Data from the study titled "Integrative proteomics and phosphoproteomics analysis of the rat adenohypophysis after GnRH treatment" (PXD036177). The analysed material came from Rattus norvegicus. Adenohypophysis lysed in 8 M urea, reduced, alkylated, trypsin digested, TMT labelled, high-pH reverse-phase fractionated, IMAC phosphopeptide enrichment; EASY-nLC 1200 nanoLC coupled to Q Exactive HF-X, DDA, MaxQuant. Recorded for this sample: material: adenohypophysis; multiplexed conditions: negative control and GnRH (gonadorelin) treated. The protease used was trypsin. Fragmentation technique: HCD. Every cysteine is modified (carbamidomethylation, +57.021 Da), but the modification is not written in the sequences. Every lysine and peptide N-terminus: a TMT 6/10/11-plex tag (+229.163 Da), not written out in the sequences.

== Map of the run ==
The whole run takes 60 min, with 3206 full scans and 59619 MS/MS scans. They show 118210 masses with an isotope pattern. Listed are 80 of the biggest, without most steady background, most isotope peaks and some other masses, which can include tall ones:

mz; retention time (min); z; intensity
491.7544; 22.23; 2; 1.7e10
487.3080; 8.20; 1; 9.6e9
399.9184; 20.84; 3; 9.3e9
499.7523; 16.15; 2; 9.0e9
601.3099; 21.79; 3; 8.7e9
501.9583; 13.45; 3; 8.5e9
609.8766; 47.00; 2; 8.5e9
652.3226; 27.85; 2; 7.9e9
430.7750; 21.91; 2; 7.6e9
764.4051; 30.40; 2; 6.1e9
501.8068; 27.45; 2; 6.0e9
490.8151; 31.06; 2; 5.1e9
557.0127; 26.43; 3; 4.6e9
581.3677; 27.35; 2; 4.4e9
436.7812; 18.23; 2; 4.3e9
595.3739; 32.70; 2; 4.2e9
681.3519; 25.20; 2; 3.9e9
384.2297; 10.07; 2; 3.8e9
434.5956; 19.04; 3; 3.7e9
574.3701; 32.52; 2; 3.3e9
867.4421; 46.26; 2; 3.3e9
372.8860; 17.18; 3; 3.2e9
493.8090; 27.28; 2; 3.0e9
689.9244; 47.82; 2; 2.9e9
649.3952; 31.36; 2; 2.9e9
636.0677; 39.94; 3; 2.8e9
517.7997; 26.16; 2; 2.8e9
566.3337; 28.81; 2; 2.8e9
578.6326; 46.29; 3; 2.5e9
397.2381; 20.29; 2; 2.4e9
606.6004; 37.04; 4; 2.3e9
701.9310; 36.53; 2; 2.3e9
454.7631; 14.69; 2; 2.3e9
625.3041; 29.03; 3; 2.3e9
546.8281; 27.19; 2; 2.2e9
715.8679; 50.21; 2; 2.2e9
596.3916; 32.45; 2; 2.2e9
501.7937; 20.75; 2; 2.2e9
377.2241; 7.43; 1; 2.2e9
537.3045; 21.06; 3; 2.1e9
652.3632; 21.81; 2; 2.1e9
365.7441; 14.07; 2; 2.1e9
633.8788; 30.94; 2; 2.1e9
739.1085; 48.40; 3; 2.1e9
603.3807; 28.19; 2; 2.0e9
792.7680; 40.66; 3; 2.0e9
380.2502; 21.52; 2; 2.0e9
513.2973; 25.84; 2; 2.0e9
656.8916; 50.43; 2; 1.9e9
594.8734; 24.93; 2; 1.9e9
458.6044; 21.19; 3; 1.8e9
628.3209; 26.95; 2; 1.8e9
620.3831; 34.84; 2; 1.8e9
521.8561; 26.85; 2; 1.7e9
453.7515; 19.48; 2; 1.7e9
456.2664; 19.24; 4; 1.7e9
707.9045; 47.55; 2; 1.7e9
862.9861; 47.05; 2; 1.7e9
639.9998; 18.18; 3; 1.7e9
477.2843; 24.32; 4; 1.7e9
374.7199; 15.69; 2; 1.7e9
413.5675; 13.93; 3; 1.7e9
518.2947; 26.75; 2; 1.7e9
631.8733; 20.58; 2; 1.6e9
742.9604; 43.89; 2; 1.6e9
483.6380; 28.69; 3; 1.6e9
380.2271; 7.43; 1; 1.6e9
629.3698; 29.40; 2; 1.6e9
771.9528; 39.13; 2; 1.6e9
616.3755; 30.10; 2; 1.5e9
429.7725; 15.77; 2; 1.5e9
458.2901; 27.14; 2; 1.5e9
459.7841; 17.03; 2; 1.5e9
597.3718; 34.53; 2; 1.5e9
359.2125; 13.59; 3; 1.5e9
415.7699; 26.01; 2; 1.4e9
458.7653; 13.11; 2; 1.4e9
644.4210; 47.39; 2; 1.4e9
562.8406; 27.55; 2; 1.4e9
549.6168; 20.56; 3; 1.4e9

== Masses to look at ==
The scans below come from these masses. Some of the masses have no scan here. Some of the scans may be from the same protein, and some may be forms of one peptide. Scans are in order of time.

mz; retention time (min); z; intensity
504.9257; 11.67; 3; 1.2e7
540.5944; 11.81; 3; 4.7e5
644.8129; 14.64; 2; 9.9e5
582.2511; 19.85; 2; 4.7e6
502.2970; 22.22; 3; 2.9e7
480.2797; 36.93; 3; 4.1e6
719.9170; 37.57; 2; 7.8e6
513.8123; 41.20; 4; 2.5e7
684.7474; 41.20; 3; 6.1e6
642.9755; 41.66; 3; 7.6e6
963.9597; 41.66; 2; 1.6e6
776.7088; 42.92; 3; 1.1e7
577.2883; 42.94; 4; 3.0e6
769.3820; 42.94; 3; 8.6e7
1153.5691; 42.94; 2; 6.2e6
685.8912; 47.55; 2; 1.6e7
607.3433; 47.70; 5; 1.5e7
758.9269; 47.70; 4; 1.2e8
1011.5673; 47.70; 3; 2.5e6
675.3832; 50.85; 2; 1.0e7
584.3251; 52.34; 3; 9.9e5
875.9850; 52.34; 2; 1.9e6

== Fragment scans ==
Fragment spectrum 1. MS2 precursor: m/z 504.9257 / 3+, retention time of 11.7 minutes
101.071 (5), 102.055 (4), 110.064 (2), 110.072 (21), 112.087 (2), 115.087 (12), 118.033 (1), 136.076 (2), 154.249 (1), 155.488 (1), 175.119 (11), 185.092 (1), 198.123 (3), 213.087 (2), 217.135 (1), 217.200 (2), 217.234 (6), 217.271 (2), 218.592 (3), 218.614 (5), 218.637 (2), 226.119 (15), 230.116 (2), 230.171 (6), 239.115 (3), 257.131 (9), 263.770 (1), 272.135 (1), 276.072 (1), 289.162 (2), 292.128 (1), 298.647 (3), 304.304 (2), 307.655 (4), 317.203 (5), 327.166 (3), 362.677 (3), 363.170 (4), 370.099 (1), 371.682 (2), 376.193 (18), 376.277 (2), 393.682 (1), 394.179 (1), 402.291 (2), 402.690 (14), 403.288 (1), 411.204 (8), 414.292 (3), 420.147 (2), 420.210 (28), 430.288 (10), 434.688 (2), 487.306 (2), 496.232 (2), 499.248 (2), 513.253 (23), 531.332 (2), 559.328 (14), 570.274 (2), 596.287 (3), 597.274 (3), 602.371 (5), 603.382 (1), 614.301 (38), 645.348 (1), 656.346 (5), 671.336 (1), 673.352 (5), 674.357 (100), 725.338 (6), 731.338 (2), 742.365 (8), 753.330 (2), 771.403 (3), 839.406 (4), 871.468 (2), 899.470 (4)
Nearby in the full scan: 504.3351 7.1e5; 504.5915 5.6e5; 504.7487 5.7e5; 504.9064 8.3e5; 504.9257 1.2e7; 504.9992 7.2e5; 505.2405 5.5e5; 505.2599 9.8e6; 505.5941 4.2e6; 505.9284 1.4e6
Marked peaks:
ion	m/z
y1 +R	175.12
y2 +N	289.16
y3 +S	376.19
y4 +H	513.25
y4^2	257.13
y5 +T	614.30
y5^2	307.66
y6 +Q	742.37
y6^2	371.68
y7 +P	839.41
y7^2	420.21
b1 +S	317.20
b2 +L	430.29
b3 +E	559.33
b4 +D	674.36
b5 +P	771.40
b6 +Q	899.47
y2-NH3	272.14
y4-NH3	496.23
y5-H2O	596.29
y5-NH3	597.27
y5-H2O^2	298.65
y6-NH3	725.34
y6-H2O^2	362.68
y6-NH3^2	363.17
y7-H2O^2	411.20
b4-H2O	656.35
a2	402.29
a3	531.33
a6	871.47
precursor-NH3^3	499.25
int DP-CO	185.09
int PQ-CO	198.12
int DP	213.09
int PQ	226.12
int QT	230.12
int TH	239.12
int PQT	327.17
Q immonium	101.07
E immonium	102.06
H immonium	110.07
R-NH3 immonium	112.09
tag ion	230.17
Call: SLEDPQTHSNR
Confidence in the match: 0.99
Source protein: Heat shock protein HSP 90-beta (Hsp90ab1, P34058)

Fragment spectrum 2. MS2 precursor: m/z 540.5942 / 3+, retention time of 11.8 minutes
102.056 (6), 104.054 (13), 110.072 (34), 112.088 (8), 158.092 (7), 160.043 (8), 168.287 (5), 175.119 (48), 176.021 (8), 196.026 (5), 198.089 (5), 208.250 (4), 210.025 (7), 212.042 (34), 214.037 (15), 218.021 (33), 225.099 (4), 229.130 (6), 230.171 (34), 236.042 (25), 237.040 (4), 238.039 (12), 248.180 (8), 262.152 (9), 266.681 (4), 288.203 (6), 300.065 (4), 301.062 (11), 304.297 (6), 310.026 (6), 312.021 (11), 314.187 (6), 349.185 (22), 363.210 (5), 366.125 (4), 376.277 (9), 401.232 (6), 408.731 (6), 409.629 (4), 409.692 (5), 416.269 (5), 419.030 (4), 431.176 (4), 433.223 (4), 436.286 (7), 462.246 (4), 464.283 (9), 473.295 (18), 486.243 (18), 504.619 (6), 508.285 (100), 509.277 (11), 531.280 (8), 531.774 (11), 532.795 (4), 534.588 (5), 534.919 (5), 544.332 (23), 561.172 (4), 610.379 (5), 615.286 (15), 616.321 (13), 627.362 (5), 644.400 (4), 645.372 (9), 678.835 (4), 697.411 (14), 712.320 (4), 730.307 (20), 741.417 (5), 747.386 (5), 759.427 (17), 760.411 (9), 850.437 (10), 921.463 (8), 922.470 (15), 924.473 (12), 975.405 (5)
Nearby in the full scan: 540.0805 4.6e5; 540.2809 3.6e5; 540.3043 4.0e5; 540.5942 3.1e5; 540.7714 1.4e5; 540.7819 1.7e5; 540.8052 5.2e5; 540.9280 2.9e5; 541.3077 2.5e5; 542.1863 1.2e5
Marked peaks:
ion	m/z
y1 +R	175.12
y2 +S	262.15
y3 +S	349.19
y4 +H	486.24
y5 +E	615.29
y6 +N(deam)	730.31
y7^2 +M	431.18
y8 +N	975.41
b2 +SV	416.27
b3 +G	473.30
b4 +A	544.33
b5 +T	645.37
b6 +N	759.43
y1-NH3	158.09
b5-H2O	627.36
b6-H2O	741.42
precursor-H2O^3	534.59
precursor-NH3^3	534.92
E immonium	102.06
M immonium	104.05
H immonium	110.07
R-NH3 immonium	112.09
tag ion	230.17
Call: SVGATNMN(deam)EHSSR
Confidence in the match: 0.98
Source protein: Kinesin-like protein (rCG_33740, A6HED4)

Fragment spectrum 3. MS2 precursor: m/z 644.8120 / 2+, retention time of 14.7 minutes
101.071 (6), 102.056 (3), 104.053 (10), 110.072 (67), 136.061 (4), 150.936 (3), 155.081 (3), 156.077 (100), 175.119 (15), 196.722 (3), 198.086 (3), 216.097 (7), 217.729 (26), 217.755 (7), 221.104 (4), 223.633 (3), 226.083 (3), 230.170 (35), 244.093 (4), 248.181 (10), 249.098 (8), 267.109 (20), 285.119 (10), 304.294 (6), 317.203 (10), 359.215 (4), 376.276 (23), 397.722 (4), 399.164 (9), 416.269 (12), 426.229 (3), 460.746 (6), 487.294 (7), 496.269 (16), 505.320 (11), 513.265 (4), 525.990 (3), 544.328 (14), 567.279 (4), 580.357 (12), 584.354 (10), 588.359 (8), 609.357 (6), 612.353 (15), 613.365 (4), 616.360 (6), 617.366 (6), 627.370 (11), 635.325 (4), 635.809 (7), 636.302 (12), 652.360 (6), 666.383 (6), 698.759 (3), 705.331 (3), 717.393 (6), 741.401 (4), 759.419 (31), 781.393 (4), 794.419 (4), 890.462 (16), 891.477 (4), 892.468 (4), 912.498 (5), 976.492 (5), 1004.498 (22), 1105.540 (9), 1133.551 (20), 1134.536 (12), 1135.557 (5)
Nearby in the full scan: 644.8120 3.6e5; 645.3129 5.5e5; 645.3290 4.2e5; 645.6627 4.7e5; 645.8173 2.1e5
Relative to scan 2, this peptide measures about 331.15 Da lighter. Shared peaks include that scan's b2, b4 and b6. Shifted by that mass: that scan's y6 to 399.16 (y3 here).
Marked peaks:
ion	m/z
y1 +H	156.08
y2 +E	285.12
y3 +N	399.16
b1 +S	317.20
b2 +V	416.27
b4 +GA	544.33
b6 +TN	759.42
b7 +M	890.46
b8 +N	1004.50
b9 +E	1133.55
y2-H2O	267.11
b5-H2O	627.37
b6-H2O	741.40
precursor-H2O^2	635.81
precursor-NH3^2	636.30
int TN-H2O	198.09
int TN	216.10
int NE-H2O	226.08
int NE	244.09
E immonium	102.06
M immonium	104.05
H immonium	110.07
tag ion	230.17
Call: SVGATNMNEH
Confidence in the match: 0.99
Source protein: Kinesin-like protein (rCG_33740, A6HED4)

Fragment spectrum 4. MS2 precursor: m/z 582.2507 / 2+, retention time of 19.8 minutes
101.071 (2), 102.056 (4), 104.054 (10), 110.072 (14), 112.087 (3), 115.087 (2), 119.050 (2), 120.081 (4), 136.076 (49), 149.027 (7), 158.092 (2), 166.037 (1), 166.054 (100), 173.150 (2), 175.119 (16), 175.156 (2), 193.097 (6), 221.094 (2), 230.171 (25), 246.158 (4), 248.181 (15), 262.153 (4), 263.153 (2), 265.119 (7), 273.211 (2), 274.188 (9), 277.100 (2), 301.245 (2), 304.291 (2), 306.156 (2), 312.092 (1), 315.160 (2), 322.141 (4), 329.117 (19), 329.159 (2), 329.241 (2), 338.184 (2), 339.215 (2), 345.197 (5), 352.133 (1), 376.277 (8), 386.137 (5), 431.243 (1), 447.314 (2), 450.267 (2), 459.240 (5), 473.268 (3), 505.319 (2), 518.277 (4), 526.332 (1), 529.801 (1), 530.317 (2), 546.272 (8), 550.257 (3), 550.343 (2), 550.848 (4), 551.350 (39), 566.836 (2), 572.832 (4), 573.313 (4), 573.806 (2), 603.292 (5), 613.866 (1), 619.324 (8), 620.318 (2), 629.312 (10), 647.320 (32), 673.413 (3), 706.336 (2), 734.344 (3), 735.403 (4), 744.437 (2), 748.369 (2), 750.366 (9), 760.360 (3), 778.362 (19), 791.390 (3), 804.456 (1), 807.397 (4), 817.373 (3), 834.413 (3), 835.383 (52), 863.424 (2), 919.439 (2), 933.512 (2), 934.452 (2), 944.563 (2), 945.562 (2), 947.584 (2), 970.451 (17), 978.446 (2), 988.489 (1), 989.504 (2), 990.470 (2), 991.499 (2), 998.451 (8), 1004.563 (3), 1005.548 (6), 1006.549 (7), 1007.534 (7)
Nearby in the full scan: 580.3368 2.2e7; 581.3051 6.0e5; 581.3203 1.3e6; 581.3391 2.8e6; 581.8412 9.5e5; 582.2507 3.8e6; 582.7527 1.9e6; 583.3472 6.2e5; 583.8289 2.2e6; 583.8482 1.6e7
Marked peaks:
ion	m/z
y1 +M(ox)	166.05
y2 +Y	329.12
y3 +G	386.14
b1 +D	345.20
b2 +N	459.24
b3 +S	546.27
b4 +T	647.32
b5 +M	778.36
b6 +G	835.38
b7 +Y	998.45
y1-CH4SO	102.06
y2-CH4SO	265.12
y3-CH4SO	322.14
b4-H2O	629.31
b6-H2O	817.37
a2	431.24
a3	518.28
a4	619.32
a5	750.37
a7	970.45
int GY-CO	193.10
int GY	221.09
int MGY	352.13
M immonium	104.05
Y immonium	136.08
tag ion	230.17
Call: DNSTMGYM(ox)
Confidence in the match: 0.99
Source protein: Heat shock protein HSP 90-beta (Hsp90ab1, P34058) (or a close relative)

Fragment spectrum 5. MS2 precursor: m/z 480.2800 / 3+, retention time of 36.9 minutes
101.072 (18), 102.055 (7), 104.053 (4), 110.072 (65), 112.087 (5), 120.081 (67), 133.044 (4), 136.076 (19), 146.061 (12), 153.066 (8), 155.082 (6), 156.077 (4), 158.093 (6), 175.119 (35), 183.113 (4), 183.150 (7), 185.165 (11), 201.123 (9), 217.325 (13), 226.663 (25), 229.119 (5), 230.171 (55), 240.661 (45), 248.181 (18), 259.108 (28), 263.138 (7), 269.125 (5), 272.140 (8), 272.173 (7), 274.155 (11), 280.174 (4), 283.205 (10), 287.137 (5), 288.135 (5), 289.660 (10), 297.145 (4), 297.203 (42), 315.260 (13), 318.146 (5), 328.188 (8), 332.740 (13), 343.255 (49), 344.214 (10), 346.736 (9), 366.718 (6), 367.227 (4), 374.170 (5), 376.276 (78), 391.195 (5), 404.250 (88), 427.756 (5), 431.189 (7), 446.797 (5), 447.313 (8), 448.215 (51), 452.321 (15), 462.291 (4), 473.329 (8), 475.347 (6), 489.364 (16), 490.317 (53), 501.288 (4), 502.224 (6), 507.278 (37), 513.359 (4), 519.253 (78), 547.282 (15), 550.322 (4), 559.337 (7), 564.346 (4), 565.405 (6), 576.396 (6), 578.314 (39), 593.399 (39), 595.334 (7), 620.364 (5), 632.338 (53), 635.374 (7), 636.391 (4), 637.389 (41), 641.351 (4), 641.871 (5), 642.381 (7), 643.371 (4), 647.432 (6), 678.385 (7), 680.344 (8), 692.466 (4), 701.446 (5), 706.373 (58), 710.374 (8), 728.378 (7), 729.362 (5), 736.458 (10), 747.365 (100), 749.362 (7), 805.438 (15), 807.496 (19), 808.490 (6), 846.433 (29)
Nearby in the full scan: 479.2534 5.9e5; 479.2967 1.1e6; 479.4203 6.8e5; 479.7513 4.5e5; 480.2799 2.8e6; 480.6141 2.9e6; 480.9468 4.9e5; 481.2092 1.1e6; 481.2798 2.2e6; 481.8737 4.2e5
Marked peaks:
ion	m/z
y1 +R	175.12
y3 +SE	391.20
y4 +G	448.22
y5 +A	519.25
y6 +L	632.34
y7 +D	747.37
y8 +V	846.43
b1 +I	343.26
b2^2 +H	240.66
b3 +L	593.40
b3^2	297.20
b4 +V	692.47
b4^2	346.74
b5 +D	807.50
b5^2	404.25
y1-NH3	158.09
y2-NH3	287.14
y3-NH3	374.17
y4-NH3	431.19
y5-NH3	502.22
b9-H2O^2	559.34
a1	315.26
a2	452.32
a3	565.41
int DL-CO	201.12
int DL	229.12
int LVD	328.19
E immonium	102.06
H immonium	110.07
R-NH3 immonium	112.09
tag ion	230.17
Call: IHLVDLAGSER
Confidence in the match: 0.60
Alternative assignments: LHLVDLAGSER, probability 0.40
These differ only by I and L, which have the same mass.
Source protein: Kinesin-like protein (rCG_33740, A6HED4)

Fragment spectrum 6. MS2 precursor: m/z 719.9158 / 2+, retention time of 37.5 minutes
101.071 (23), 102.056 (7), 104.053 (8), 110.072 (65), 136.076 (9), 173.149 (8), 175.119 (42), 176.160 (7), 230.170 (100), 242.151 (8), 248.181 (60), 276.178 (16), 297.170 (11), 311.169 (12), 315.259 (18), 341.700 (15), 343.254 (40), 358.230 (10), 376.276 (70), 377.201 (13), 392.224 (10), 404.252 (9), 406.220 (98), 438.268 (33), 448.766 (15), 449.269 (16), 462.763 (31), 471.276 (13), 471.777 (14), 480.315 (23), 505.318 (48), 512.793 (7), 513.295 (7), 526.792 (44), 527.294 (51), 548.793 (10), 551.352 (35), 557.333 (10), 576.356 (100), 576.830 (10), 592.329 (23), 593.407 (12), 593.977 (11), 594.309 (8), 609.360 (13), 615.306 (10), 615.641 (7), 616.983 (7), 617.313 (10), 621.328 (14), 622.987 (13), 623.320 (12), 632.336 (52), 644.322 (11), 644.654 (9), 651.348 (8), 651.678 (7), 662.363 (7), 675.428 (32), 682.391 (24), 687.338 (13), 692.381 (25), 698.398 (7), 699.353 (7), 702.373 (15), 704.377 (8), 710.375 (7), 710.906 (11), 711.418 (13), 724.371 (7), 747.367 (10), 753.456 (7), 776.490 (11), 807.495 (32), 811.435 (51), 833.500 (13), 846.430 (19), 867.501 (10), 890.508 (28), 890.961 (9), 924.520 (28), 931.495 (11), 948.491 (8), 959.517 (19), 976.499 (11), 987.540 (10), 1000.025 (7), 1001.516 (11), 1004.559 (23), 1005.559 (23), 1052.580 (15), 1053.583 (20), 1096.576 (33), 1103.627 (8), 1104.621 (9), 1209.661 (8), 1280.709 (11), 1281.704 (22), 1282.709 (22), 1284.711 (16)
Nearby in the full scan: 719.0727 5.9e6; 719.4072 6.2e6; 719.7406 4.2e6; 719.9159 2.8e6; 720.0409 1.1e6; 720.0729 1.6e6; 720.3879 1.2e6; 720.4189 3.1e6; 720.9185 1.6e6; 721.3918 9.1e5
Marked peaks:
ion	m/z
y1 +R	175.12
y6	632.34
y7 +D	747.37
y8 +V	846.43
y9 +L	959.52
y10 +H	1096.58
y10^2	548.79
b1 +I	343.25
b2 +H	480.32
b3 +L	593.41
b5 +VD	807.50
b5^2	404.25
y6-NH3	615.31
a1	315.26
precursor-H2O^2	710.91
E immonium	102.06
H immonium	110.07
tag ion	230.17
Call: IHLVDLAGSER
Confidence in the match: 0.60
Alternative assignments: LHLVDLAGSER, probability 0.40
These differ only by I and L, which have the same mass.
Source protein: Kinesin-like protein (rCG_33740, A6HED4)
Probably co-isolated: AHLMEIQVNGGTVAEK, 3+, precursor 719.07. Ions: y1 376.28, b2 438.27, y2 505.32, b3 551.35, y3 576.36, y4 675.43, b4 682.39, b5 811.44, y6 833.50, b6 924.52, y8 1004.56, b7 1052.58, y9 1103.63

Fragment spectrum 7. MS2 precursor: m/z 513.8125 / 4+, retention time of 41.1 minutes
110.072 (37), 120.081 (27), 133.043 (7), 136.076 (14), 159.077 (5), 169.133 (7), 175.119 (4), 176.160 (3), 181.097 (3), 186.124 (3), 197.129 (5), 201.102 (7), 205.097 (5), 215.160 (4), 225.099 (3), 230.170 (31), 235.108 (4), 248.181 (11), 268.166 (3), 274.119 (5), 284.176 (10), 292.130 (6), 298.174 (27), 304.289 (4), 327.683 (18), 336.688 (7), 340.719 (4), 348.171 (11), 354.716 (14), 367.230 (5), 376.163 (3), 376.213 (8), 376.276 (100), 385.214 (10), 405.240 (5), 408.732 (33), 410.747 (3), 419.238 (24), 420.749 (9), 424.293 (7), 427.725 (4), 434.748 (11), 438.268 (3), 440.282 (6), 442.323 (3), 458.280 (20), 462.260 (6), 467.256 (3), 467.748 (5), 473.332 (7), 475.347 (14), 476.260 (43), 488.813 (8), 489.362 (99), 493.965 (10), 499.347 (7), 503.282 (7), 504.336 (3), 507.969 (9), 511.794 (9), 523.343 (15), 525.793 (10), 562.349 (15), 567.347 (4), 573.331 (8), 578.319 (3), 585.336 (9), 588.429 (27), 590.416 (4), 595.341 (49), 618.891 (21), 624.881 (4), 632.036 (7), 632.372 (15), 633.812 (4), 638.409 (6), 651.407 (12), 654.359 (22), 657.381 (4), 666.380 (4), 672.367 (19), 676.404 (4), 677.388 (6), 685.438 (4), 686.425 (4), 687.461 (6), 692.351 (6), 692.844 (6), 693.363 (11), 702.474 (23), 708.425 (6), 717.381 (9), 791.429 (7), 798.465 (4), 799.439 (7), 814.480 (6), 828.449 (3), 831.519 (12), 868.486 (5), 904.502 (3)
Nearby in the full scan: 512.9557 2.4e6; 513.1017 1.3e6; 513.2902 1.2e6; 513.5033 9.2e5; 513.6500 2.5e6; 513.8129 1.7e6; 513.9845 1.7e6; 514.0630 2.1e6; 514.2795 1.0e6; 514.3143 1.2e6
Marked peaks:
ion	m/z
y1 +K	376.28
y3^2 +NK	424.29
y4^2 +E	488.81
y5^2 +F	562.35
y6^2 +L	618.89
y7^2 +D	676.40
y9^2 +PF	798.47
b5^2	408.73
b2-NH3	440.28
b5-NH3	799.44
F immonium	120.08
tag ion	230.17
Call: RAPFDLFENKK
Confidence in the match: 0.99
Source protein: Heat shock protein HSP 90-beta (Hsp90ab1, P34058)
Probably co-isolated: LDHLENVIK, 3+, precursor 513.65. Ions: b2 458.28, y2 489.36, y3 588.43, b3 595.34, y4 702.47, b4 708.43, y5 831.52

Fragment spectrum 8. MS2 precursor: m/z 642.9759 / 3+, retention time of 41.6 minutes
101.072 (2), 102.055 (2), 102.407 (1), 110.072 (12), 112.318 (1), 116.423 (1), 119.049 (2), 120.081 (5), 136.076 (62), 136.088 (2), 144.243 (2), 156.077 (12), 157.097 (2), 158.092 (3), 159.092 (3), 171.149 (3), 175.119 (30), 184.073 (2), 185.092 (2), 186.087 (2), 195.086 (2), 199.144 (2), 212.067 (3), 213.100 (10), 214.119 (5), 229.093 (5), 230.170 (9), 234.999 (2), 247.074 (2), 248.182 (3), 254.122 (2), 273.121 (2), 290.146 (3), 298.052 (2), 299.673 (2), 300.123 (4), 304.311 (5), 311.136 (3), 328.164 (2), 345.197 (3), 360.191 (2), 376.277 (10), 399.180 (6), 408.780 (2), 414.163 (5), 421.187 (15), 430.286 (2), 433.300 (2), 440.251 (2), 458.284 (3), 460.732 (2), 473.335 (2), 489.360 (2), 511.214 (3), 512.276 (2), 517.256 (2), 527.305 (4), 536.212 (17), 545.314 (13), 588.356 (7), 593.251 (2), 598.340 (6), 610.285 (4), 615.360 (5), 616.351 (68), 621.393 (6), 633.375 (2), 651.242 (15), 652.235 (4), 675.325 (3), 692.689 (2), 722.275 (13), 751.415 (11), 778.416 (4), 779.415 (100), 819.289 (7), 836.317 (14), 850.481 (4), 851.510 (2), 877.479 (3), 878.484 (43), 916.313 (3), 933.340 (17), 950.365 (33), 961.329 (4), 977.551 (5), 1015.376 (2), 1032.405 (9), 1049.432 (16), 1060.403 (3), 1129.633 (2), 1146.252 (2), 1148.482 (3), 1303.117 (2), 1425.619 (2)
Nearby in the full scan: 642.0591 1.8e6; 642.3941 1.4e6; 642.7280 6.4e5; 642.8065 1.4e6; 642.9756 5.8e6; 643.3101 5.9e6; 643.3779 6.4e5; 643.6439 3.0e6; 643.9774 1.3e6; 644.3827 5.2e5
Marked peaks:
ion	m/z
y1 +R	175.12
y2 +D	290.15
y3 +M	421.19
y4 +D	536.21
y5 +D	651.24
y6 +A	722.28
y7 +N	836.32
y8 +N	950.37
y9 +V	1049.43
b1 +D	345.20
b2 +L	458.28
b3 +S	545.31
b4 +A	616.35
b5 +Y	779.42
b6 +V	878.48
b7 +V	977.55
y1-NH3	158.09
y2-NH3	273.12
y7-NH3	819.29
y8-NH3	933.34
y9-NH3	1032.41
b3-H2O	527.31
b4-H2O	598.34
a2	430.29
a4	588.36
a5	751.42
int VV-CO	171.15
int NA	186.09
int VV	199.14
int VN	214.12
int NN	229.09
int DM	247.07
int VNN	328.16
Y immonium	136.08
tag ion	230.17
Call: DLSAYVVNNADDMDR
Confidence in the match: 0.99
Source protein: Kinesin-like protein (rCG_33740, A6HED4)

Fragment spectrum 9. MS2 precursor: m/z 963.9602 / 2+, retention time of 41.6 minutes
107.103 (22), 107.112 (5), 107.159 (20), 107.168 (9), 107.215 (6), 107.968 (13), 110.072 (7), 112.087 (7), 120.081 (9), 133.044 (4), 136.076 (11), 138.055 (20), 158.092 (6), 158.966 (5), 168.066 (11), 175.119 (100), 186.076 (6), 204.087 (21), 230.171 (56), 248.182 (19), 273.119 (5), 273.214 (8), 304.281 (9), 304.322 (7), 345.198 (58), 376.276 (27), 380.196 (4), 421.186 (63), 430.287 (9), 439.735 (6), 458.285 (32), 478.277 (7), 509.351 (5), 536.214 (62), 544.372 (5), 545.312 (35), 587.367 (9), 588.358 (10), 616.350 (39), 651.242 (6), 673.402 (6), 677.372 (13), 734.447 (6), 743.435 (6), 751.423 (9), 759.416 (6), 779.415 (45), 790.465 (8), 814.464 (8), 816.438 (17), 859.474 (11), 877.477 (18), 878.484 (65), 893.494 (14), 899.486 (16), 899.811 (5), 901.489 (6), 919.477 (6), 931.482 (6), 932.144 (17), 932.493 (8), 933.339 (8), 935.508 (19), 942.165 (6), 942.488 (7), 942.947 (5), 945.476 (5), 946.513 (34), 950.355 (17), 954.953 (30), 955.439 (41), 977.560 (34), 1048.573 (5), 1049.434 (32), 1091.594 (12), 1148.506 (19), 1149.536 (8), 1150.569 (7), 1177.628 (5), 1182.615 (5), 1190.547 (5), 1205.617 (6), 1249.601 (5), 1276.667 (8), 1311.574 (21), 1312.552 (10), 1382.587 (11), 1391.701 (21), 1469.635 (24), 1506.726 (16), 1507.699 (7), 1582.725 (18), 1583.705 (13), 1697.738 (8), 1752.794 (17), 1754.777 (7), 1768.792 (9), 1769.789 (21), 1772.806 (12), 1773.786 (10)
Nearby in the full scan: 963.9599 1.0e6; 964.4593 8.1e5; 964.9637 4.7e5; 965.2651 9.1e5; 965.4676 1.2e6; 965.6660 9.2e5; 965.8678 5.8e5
Same neutral mass as scan 8, in a different charge state and at about the same time. The peaks in common include that scan's b6, b7, y1, y3, y4, y5, y8 and y9.
Marked peaks:
ion	m/z
y1 +R	175.12
y3 +MD	421.19
y4 +D	536.21
y5 +D	651.24
y8 +NNA	950.36
y9 +V	1049.43
y10 +V	1148.51
y11 +Y	1311.57
y12 +A	1382.59
y13 +S	1469.64
y14 +L	1582.73
b1 +D	345.20
b2 +L	458.29
b3 +S	545.31
b4 +A	616.35
b5 +Y	779.42
b6 +V	878.48
b7 +V	977.56
b8 +N	1091.59
b10 +NA	1276.67
b11 +D	1391.70
b12 +D	1506.73
b14 +MD	1752.79
y1-NH3	158.09
y2-NH3	273.12
y8-NH3	933.34
a2	430.29
a4	588.36
a5	751.42
precursor-H2O^2	954.95
precursor-NH3^2	955.44
R-NH3 immonium	112.09
Y immonium	136.08
tag ion	230.17
Call: DLSAYVVNNADDMDR
Confidence in the match: 0.99
Source protein: Kinesin-like protein (rCG_33740, A6HED4)

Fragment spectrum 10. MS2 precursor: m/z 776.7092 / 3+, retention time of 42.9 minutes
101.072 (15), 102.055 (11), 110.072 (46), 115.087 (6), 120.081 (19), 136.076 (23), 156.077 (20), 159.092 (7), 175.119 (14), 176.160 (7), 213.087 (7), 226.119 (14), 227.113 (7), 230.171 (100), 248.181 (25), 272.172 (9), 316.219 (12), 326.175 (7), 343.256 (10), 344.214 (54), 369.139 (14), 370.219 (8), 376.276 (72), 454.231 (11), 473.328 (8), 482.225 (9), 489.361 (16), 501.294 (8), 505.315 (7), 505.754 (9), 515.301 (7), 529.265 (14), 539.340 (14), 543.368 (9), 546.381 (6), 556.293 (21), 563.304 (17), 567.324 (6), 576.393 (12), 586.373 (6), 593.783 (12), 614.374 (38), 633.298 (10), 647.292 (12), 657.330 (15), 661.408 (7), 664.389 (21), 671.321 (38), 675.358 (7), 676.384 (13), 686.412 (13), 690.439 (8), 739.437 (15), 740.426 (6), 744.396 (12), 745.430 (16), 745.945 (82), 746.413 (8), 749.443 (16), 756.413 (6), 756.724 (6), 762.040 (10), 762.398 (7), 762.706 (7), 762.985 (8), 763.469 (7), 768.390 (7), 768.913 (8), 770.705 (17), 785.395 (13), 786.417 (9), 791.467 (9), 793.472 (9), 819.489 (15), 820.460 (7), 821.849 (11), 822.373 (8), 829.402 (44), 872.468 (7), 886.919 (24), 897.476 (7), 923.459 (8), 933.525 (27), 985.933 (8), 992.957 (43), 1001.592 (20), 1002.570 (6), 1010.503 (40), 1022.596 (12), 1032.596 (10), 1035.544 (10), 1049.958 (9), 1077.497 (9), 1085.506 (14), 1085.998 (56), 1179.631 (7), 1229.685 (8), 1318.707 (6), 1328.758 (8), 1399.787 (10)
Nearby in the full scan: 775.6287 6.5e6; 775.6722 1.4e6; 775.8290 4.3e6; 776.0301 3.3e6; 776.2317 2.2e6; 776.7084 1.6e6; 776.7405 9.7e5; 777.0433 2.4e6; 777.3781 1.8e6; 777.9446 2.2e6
Marked peaks:
ion	m/z
y1 +K	376.28
y2 +Y	539.34
y3 +F	686.41
y5 +GE	872.47
y6 +Y	1035.54
y7^2 +E(na)	593.78
y11^2	829.40
y12^2 +D	886.92
y14^2 +PD	992.96
b1 +N	344.21
b3 +PD	556.29
b4 +D	671.32
a1	316.22
precursor-H2O^3	770.71
Q immonium	101.07
E immonium	102.06
F immonium	120.08
Y immonium	136.08
tag ion	230.17
Call: NPDDITQEEYGEFYK, carrying a sodium ion in place of a proton (+21.982 Da) at an undetermined site
Confidence in the match: 0.90
Source protein: Heat shock protein HSP 90-beta (Hsp90ab1, P34058)

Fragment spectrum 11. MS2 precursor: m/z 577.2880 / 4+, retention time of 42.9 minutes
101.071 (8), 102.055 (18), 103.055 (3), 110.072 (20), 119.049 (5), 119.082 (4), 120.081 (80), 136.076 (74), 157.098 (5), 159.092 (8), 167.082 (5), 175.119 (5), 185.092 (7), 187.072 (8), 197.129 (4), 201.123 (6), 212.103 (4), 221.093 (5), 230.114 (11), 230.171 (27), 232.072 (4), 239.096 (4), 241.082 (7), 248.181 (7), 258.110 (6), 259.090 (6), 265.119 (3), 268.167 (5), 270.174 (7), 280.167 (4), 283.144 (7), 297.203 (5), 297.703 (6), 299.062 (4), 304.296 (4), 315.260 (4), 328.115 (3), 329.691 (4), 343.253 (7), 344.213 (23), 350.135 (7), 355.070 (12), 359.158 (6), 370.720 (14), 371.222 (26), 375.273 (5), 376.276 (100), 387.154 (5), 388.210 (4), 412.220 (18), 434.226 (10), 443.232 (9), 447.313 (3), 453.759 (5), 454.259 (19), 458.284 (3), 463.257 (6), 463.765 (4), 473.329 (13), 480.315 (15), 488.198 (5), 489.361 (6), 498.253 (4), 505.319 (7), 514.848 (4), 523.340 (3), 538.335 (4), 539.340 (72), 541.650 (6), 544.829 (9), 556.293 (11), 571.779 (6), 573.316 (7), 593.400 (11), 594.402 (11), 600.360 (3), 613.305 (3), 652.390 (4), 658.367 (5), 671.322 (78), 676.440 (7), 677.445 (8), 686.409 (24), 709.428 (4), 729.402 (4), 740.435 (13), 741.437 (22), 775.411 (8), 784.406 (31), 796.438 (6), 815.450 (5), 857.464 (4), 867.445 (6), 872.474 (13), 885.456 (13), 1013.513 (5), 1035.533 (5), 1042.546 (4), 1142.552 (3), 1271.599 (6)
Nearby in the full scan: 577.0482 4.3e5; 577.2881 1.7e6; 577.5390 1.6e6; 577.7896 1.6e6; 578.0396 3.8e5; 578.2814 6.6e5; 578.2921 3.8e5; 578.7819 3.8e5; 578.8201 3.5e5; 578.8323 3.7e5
Relative to scan 10, this peptide measures about 21.98 Da lighter. Recurring here: scan 10's b1, b3, b4, y1, y2, y3, y5 and y6.
Marked peaks:
ion	m/z
y1 +K	376.28
y2 +Y	539.34
y2^2	270.17
y3 +F	686.41
y4 +E	815.45
y5 +G	872.47
y6 +Y	1035.53
b1 +N	344.21
b3 +PD	556.29
b4 +D	671.32
b5 +I	784.41
b6 +T	885.46
b7 +Q	1013.51
b8 +E	1142.55
b9 +E	1271.60
b6-H2O	867.45
a6	857.46
int GE	187.07
int TQ-H2O	212.10
int YG	221.09
int TQ	230.11
int QE	258.11
int PDD	328.12
int EYG	350.14
int TQE	359.16
int QEE	387.15
int TQEE	488.20
Q immonium	101.07
E immonium	102.06
F immonium	120.08
Y immonium	136.08
tag ion	230.17
Call: NPDDITQEEYGEFYK
Confidence in the match: 0.99
Source protein: Heat shock protein HSP 90-beta (Hsp90ab1, P34058)

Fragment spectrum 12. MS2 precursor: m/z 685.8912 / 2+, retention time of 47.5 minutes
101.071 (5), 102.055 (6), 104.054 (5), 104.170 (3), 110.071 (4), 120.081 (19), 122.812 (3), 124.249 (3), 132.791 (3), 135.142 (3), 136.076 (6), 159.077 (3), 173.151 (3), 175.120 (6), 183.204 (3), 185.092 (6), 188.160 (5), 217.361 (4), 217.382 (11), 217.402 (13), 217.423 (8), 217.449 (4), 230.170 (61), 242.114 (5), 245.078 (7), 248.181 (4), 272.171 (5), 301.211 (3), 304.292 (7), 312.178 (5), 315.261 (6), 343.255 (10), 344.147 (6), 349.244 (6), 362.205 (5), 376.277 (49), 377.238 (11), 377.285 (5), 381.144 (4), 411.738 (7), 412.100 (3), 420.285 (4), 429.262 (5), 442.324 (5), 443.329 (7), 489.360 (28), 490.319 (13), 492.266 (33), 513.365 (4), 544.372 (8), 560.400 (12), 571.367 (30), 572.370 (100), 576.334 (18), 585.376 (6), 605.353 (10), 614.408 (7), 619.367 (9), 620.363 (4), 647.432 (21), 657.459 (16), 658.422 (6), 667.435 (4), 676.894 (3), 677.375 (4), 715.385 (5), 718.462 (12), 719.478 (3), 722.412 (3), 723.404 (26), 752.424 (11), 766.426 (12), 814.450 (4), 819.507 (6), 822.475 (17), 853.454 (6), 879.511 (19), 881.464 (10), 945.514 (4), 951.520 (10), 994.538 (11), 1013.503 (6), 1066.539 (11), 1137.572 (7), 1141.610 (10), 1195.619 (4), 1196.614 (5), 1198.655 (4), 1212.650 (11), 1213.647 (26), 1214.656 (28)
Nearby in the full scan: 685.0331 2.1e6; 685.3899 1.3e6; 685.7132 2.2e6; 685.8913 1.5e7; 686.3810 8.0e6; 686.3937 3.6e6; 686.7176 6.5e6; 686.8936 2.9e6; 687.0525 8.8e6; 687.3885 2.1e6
Marked peaks:
ion	m/z
y1 +K	376.28
y2 +N	490.32
y3 +E	619.37
y4 +F	766.43
y5 +L	879.51
y6 +D	994.54
b1 +F	377.24
b2 +D	492.27
b3 +L	605.35
b4 +F	752.42
b5 +E	881.46
a1	349.24
precursor-H2O^2	676.89
precursor-NH3^2	677.38
E immonium	102.06
F immonium	120.08
tag ion	230.17
Call: FDLFENK
Confidence in the match: 0.99
Source protein: Heat shock protein HSP 90-beta (Hsp90ab1, P34058)

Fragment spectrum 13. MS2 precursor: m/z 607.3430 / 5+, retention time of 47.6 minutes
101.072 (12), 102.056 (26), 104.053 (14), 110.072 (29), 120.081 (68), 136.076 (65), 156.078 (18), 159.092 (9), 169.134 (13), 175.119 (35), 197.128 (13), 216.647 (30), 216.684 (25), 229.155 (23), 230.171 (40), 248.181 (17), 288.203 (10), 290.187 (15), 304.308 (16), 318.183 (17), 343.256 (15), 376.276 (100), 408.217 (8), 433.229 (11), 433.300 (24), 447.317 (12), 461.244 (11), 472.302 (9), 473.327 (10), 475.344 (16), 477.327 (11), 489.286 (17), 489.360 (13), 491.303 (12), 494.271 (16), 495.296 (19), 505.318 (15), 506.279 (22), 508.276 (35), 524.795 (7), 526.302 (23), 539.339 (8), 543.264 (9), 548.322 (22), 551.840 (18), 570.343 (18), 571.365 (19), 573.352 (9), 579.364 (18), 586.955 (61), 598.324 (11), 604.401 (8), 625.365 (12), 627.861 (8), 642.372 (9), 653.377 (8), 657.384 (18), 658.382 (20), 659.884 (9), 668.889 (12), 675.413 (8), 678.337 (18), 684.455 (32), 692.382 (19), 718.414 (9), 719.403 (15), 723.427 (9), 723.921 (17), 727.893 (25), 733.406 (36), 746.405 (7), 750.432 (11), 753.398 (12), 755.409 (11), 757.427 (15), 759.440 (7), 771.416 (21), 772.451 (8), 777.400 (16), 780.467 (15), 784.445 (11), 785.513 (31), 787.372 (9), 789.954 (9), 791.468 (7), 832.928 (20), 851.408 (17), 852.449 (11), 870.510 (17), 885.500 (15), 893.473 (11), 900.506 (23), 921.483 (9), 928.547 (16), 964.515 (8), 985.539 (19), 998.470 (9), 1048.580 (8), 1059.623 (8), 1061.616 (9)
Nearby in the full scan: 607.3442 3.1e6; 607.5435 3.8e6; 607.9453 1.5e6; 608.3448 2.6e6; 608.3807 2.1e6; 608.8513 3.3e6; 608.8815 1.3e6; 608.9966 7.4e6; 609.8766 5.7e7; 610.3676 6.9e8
Marked peaks:
ion	m/z
y1 +K	376.28
y2 +Y	539.34
y3 +N	653.38
y5^2 +KE	570.34
y6^2 +D	627.86
y7^2 +E	692.38
y8^2 +A	727.89
y9^2 +L	784.45
b4^2	495.30
b5^2 +L	551.84
b6^2 +F	625.37
b7^2 +S	668.89
b8^2 +E	733.41
b9^2 +L	789.95
b7-H2O^2	659.88
E immonium	102.06
F immonium	120.08
Y immonium	136.08
tag ion	230.17
Call: KCLELFSELAEDKENYK
Confidence in the match: 0.99
Source protein: Heat shock protein HSP 90-beta (Hsp90ab1, P34058)

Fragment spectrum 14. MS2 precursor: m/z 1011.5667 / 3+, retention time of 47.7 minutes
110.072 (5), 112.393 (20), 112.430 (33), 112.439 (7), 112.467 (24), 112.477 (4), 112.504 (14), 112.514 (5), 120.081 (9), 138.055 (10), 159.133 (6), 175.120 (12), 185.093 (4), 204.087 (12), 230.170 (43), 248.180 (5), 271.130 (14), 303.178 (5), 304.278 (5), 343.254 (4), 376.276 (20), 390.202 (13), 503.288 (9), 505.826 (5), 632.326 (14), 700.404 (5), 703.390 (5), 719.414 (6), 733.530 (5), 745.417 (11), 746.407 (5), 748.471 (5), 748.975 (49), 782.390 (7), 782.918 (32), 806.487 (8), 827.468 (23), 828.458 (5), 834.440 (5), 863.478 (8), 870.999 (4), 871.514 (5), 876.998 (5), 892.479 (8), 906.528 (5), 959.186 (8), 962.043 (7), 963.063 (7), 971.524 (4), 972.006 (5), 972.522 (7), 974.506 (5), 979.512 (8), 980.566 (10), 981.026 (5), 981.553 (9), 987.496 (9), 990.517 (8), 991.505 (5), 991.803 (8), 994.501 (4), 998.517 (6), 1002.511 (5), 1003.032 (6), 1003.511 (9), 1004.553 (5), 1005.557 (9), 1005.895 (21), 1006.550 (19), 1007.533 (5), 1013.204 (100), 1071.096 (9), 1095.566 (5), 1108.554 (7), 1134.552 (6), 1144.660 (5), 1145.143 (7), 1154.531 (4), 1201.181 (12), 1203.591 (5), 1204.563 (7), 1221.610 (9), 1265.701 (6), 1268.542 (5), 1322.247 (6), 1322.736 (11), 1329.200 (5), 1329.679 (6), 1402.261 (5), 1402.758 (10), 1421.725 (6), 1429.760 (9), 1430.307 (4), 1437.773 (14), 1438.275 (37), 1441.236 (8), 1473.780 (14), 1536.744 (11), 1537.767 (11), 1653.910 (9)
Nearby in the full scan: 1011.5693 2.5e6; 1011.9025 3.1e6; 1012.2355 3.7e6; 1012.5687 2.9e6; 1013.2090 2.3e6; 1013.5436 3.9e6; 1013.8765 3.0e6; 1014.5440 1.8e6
Marked peaks:
ion	m/z
y1 +K	376.28
y2 +K	733.53
y4^2 +NY	505.83
y6^2 +KE	748.98
y7^2 +D	806.49
y8^2 +E	871.00
y9^2 +A	906.53
y10^2 +L	963.06
y12^2 +SE	1071.10
y14^2 +LF	1201.18
y15^2 +E	1265.70
y16^2 +L	1322.25
b1 +C	390.20
b2 +L	503.29
b3 +E	632.33
b4 +L	745.42
b5 +F	892.48
b6 +S	979.51
b7 +E	1108.55
b10 +LAE	1421.73
b11 +D	1536.74
b16^2	1329.20
b13-H2O^2	1003.03
b13-NH3^2	1003.51
precursor-H2O^3	1005.56
precursor-NH3^3	1005.90
F immonium	120.08
tag ion	230.17
Call: CLELFSELAEDKENYKK
Confidence in the match: 0.99
Source protein: Heat shock protein HSP 90-beta (Hsp90ab1, P34058)

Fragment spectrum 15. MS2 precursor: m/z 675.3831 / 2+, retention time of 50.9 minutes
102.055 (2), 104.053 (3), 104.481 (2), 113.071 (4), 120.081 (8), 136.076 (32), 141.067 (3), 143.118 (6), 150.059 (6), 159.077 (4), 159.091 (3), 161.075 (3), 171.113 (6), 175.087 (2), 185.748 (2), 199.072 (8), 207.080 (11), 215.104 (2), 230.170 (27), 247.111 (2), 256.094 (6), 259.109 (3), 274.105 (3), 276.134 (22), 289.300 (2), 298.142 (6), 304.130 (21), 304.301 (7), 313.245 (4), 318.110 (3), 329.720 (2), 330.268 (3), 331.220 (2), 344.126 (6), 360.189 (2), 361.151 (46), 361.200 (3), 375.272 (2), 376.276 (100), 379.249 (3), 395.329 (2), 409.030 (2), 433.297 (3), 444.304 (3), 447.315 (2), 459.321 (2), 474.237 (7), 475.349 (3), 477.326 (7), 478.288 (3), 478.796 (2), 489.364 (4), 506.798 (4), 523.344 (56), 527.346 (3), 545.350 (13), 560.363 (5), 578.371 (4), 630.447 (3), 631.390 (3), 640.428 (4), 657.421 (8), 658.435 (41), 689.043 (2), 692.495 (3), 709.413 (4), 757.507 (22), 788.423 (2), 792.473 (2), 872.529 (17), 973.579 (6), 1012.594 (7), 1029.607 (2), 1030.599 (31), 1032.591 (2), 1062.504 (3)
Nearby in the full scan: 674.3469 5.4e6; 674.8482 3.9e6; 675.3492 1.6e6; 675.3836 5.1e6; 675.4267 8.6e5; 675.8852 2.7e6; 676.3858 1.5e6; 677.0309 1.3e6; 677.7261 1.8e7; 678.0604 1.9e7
Marked peaks:
ion	m/z
y1 +M	150.06
y2 +G	207.08
b1 +T	331.22
b2 +L	444.30
b3 +T	545.35
b4 +I	658.44
b5 +V	757.51
b6 +D	872.53
b7 +T	973.58
b8 +G	1030.60
b3-H2O	527.35
b4-H2O	640.43
b8-H2O	1012.59
int DTG-H2O	256.09
int DTG	274.11
M immonium	104.05
tag ion	230.17
Call: TLTIVDTGIGM
Confidence in the match: 0.50
Alternative assignments: TLTLVDTGIGM, probability 0.50
These differ only by I and L, which have the same mass.
Source protein: Heat shock protein HSP 90-beta (Hsp90ab1, P34058) (or a close relative)

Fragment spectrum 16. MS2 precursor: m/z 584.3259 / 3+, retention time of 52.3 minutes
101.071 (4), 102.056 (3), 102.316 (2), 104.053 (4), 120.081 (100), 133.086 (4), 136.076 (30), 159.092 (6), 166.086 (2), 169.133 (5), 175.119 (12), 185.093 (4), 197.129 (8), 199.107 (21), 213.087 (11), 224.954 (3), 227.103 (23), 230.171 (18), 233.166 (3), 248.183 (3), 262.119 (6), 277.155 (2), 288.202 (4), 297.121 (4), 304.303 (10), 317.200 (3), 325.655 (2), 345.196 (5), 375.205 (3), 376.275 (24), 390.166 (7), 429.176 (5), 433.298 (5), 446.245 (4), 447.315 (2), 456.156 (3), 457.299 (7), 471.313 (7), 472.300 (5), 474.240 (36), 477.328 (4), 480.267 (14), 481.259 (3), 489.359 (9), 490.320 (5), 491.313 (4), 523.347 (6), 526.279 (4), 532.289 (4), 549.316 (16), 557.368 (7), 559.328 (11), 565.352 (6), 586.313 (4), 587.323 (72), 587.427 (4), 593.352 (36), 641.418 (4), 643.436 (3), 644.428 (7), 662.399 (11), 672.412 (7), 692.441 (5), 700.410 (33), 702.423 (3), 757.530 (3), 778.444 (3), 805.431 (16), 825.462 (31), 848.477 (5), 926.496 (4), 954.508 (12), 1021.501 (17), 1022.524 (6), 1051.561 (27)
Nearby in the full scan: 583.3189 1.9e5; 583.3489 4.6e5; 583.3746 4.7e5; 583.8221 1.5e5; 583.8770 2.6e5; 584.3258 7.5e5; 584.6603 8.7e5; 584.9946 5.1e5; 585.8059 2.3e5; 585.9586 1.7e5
Marked peaks:
ion	m/z
y1 +R	175.12
y2 +I	288.20
y4 +NF	549.32
y5 +L	662.40
y6 +Y	825.46
y7 +E	954.51
y8 +P	1051.56
y8^2	526.28
b1 +D	345.20
b2 +E	474.24
b3 +L	587.32
b4 +I	700.41
b6 +PE	926.50
y4-NH3	532.29
a1	317.20
a2	446.25
a3	559.33
a4	672.41
int PE-CO	199.11
int PE	227.10
int NF	262.12
int YL	277.16
int LNF	375.21
int PEY	390.17
E immonium	102.06
F immonium	120.08
Y immonium	136.08
tag ion	230.17
Call: DELIPEYLNFIR
Confidence in the match: 0.99
Source protein: Heat shock protein HSP 90-beta (Hsp90ab1, P34058)

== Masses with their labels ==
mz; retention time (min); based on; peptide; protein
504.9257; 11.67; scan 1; SLEDPQTHSNR; Hsp90ab1
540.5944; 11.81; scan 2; SVGATNMN(deam)EHSSR; Kinesin-like protein (A6HED4)
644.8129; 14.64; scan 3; SVGATNMNEH; Kinesin-like protein (A6HED4)
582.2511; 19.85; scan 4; DNSTMGYM(ox); Hsp90ab1 (or a close relative)
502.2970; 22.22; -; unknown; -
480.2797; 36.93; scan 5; IHLVDLAGSER (I or L uncertain); Kinesin-like protein (A6HED4)
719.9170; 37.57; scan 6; IHLVDLAGSER (I or L uncertain); Kinesin-like protein (A6HED4)
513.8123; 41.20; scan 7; RAPFDLFENKK; Hsp90ab1
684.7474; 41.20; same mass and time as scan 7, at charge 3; RAPFDLFENKK; Hsp90ab1
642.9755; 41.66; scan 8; DLSAYVVNNADDMDR; Kinesin-like protein (A6HED4)
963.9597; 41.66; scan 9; DLSAYVVNNADDMDR; Kinesin-like protein (A6HED4)
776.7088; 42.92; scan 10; NPDDITQEEYGEFYK with a sodium ion in place of a proton (+21.982 Da) (unlocalised); Hsp90ab1
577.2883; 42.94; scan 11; NPDDITQEEYGEFYK; Hsp90ab1
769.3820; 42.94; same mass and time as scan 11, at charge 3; NPDDITQEEYGEFYK; Hsp90ab1
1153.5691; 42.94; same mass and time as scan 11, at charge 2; NPDDITQEEYGEFYK; Hsp90ab1
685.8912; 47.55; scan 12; FDLFENK; Hsp90ab1
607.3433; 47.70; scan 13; KCLELFSELAEDKENYK; Hsp90ab1
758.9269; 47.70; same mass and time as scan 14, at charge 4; CLELFSELAEDKENYKK; Hsp90ab1
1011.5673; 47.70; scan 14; CLELFSELAEDKENYKK; Hsp90ab1
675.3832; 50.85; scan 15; TLTIVDTGIGM (I or L uncertain); Hsp90ab1 (or a close relative)
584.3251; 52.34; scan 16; DELIPEYLNFIR; Hsp90ab1
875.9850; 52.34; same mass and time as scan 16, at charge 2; DELIPEYLNFIR; Hsp90ab1

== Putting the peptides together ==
- Scans 1, 4, 7, 10, 11, 12, 13, 14, 15 and 16: 9 peptides of Heat shock protein HSP 90-beta (Hsp90ab1, P34058). These scans cover residues 83-93, 292-306, 338-348, 367-378, 411-428, 613-620 and 669-679 of its 724 residues. 2 of the peptides could also come from a close relative.
- Scans 2, 3, 5, 6, 8 and 9: 4 peptides of Kinesin-like protein (rCG_33740, A6HED4). These scans cover residues 153-167, 177-189 and 216-226 of its 669 residues.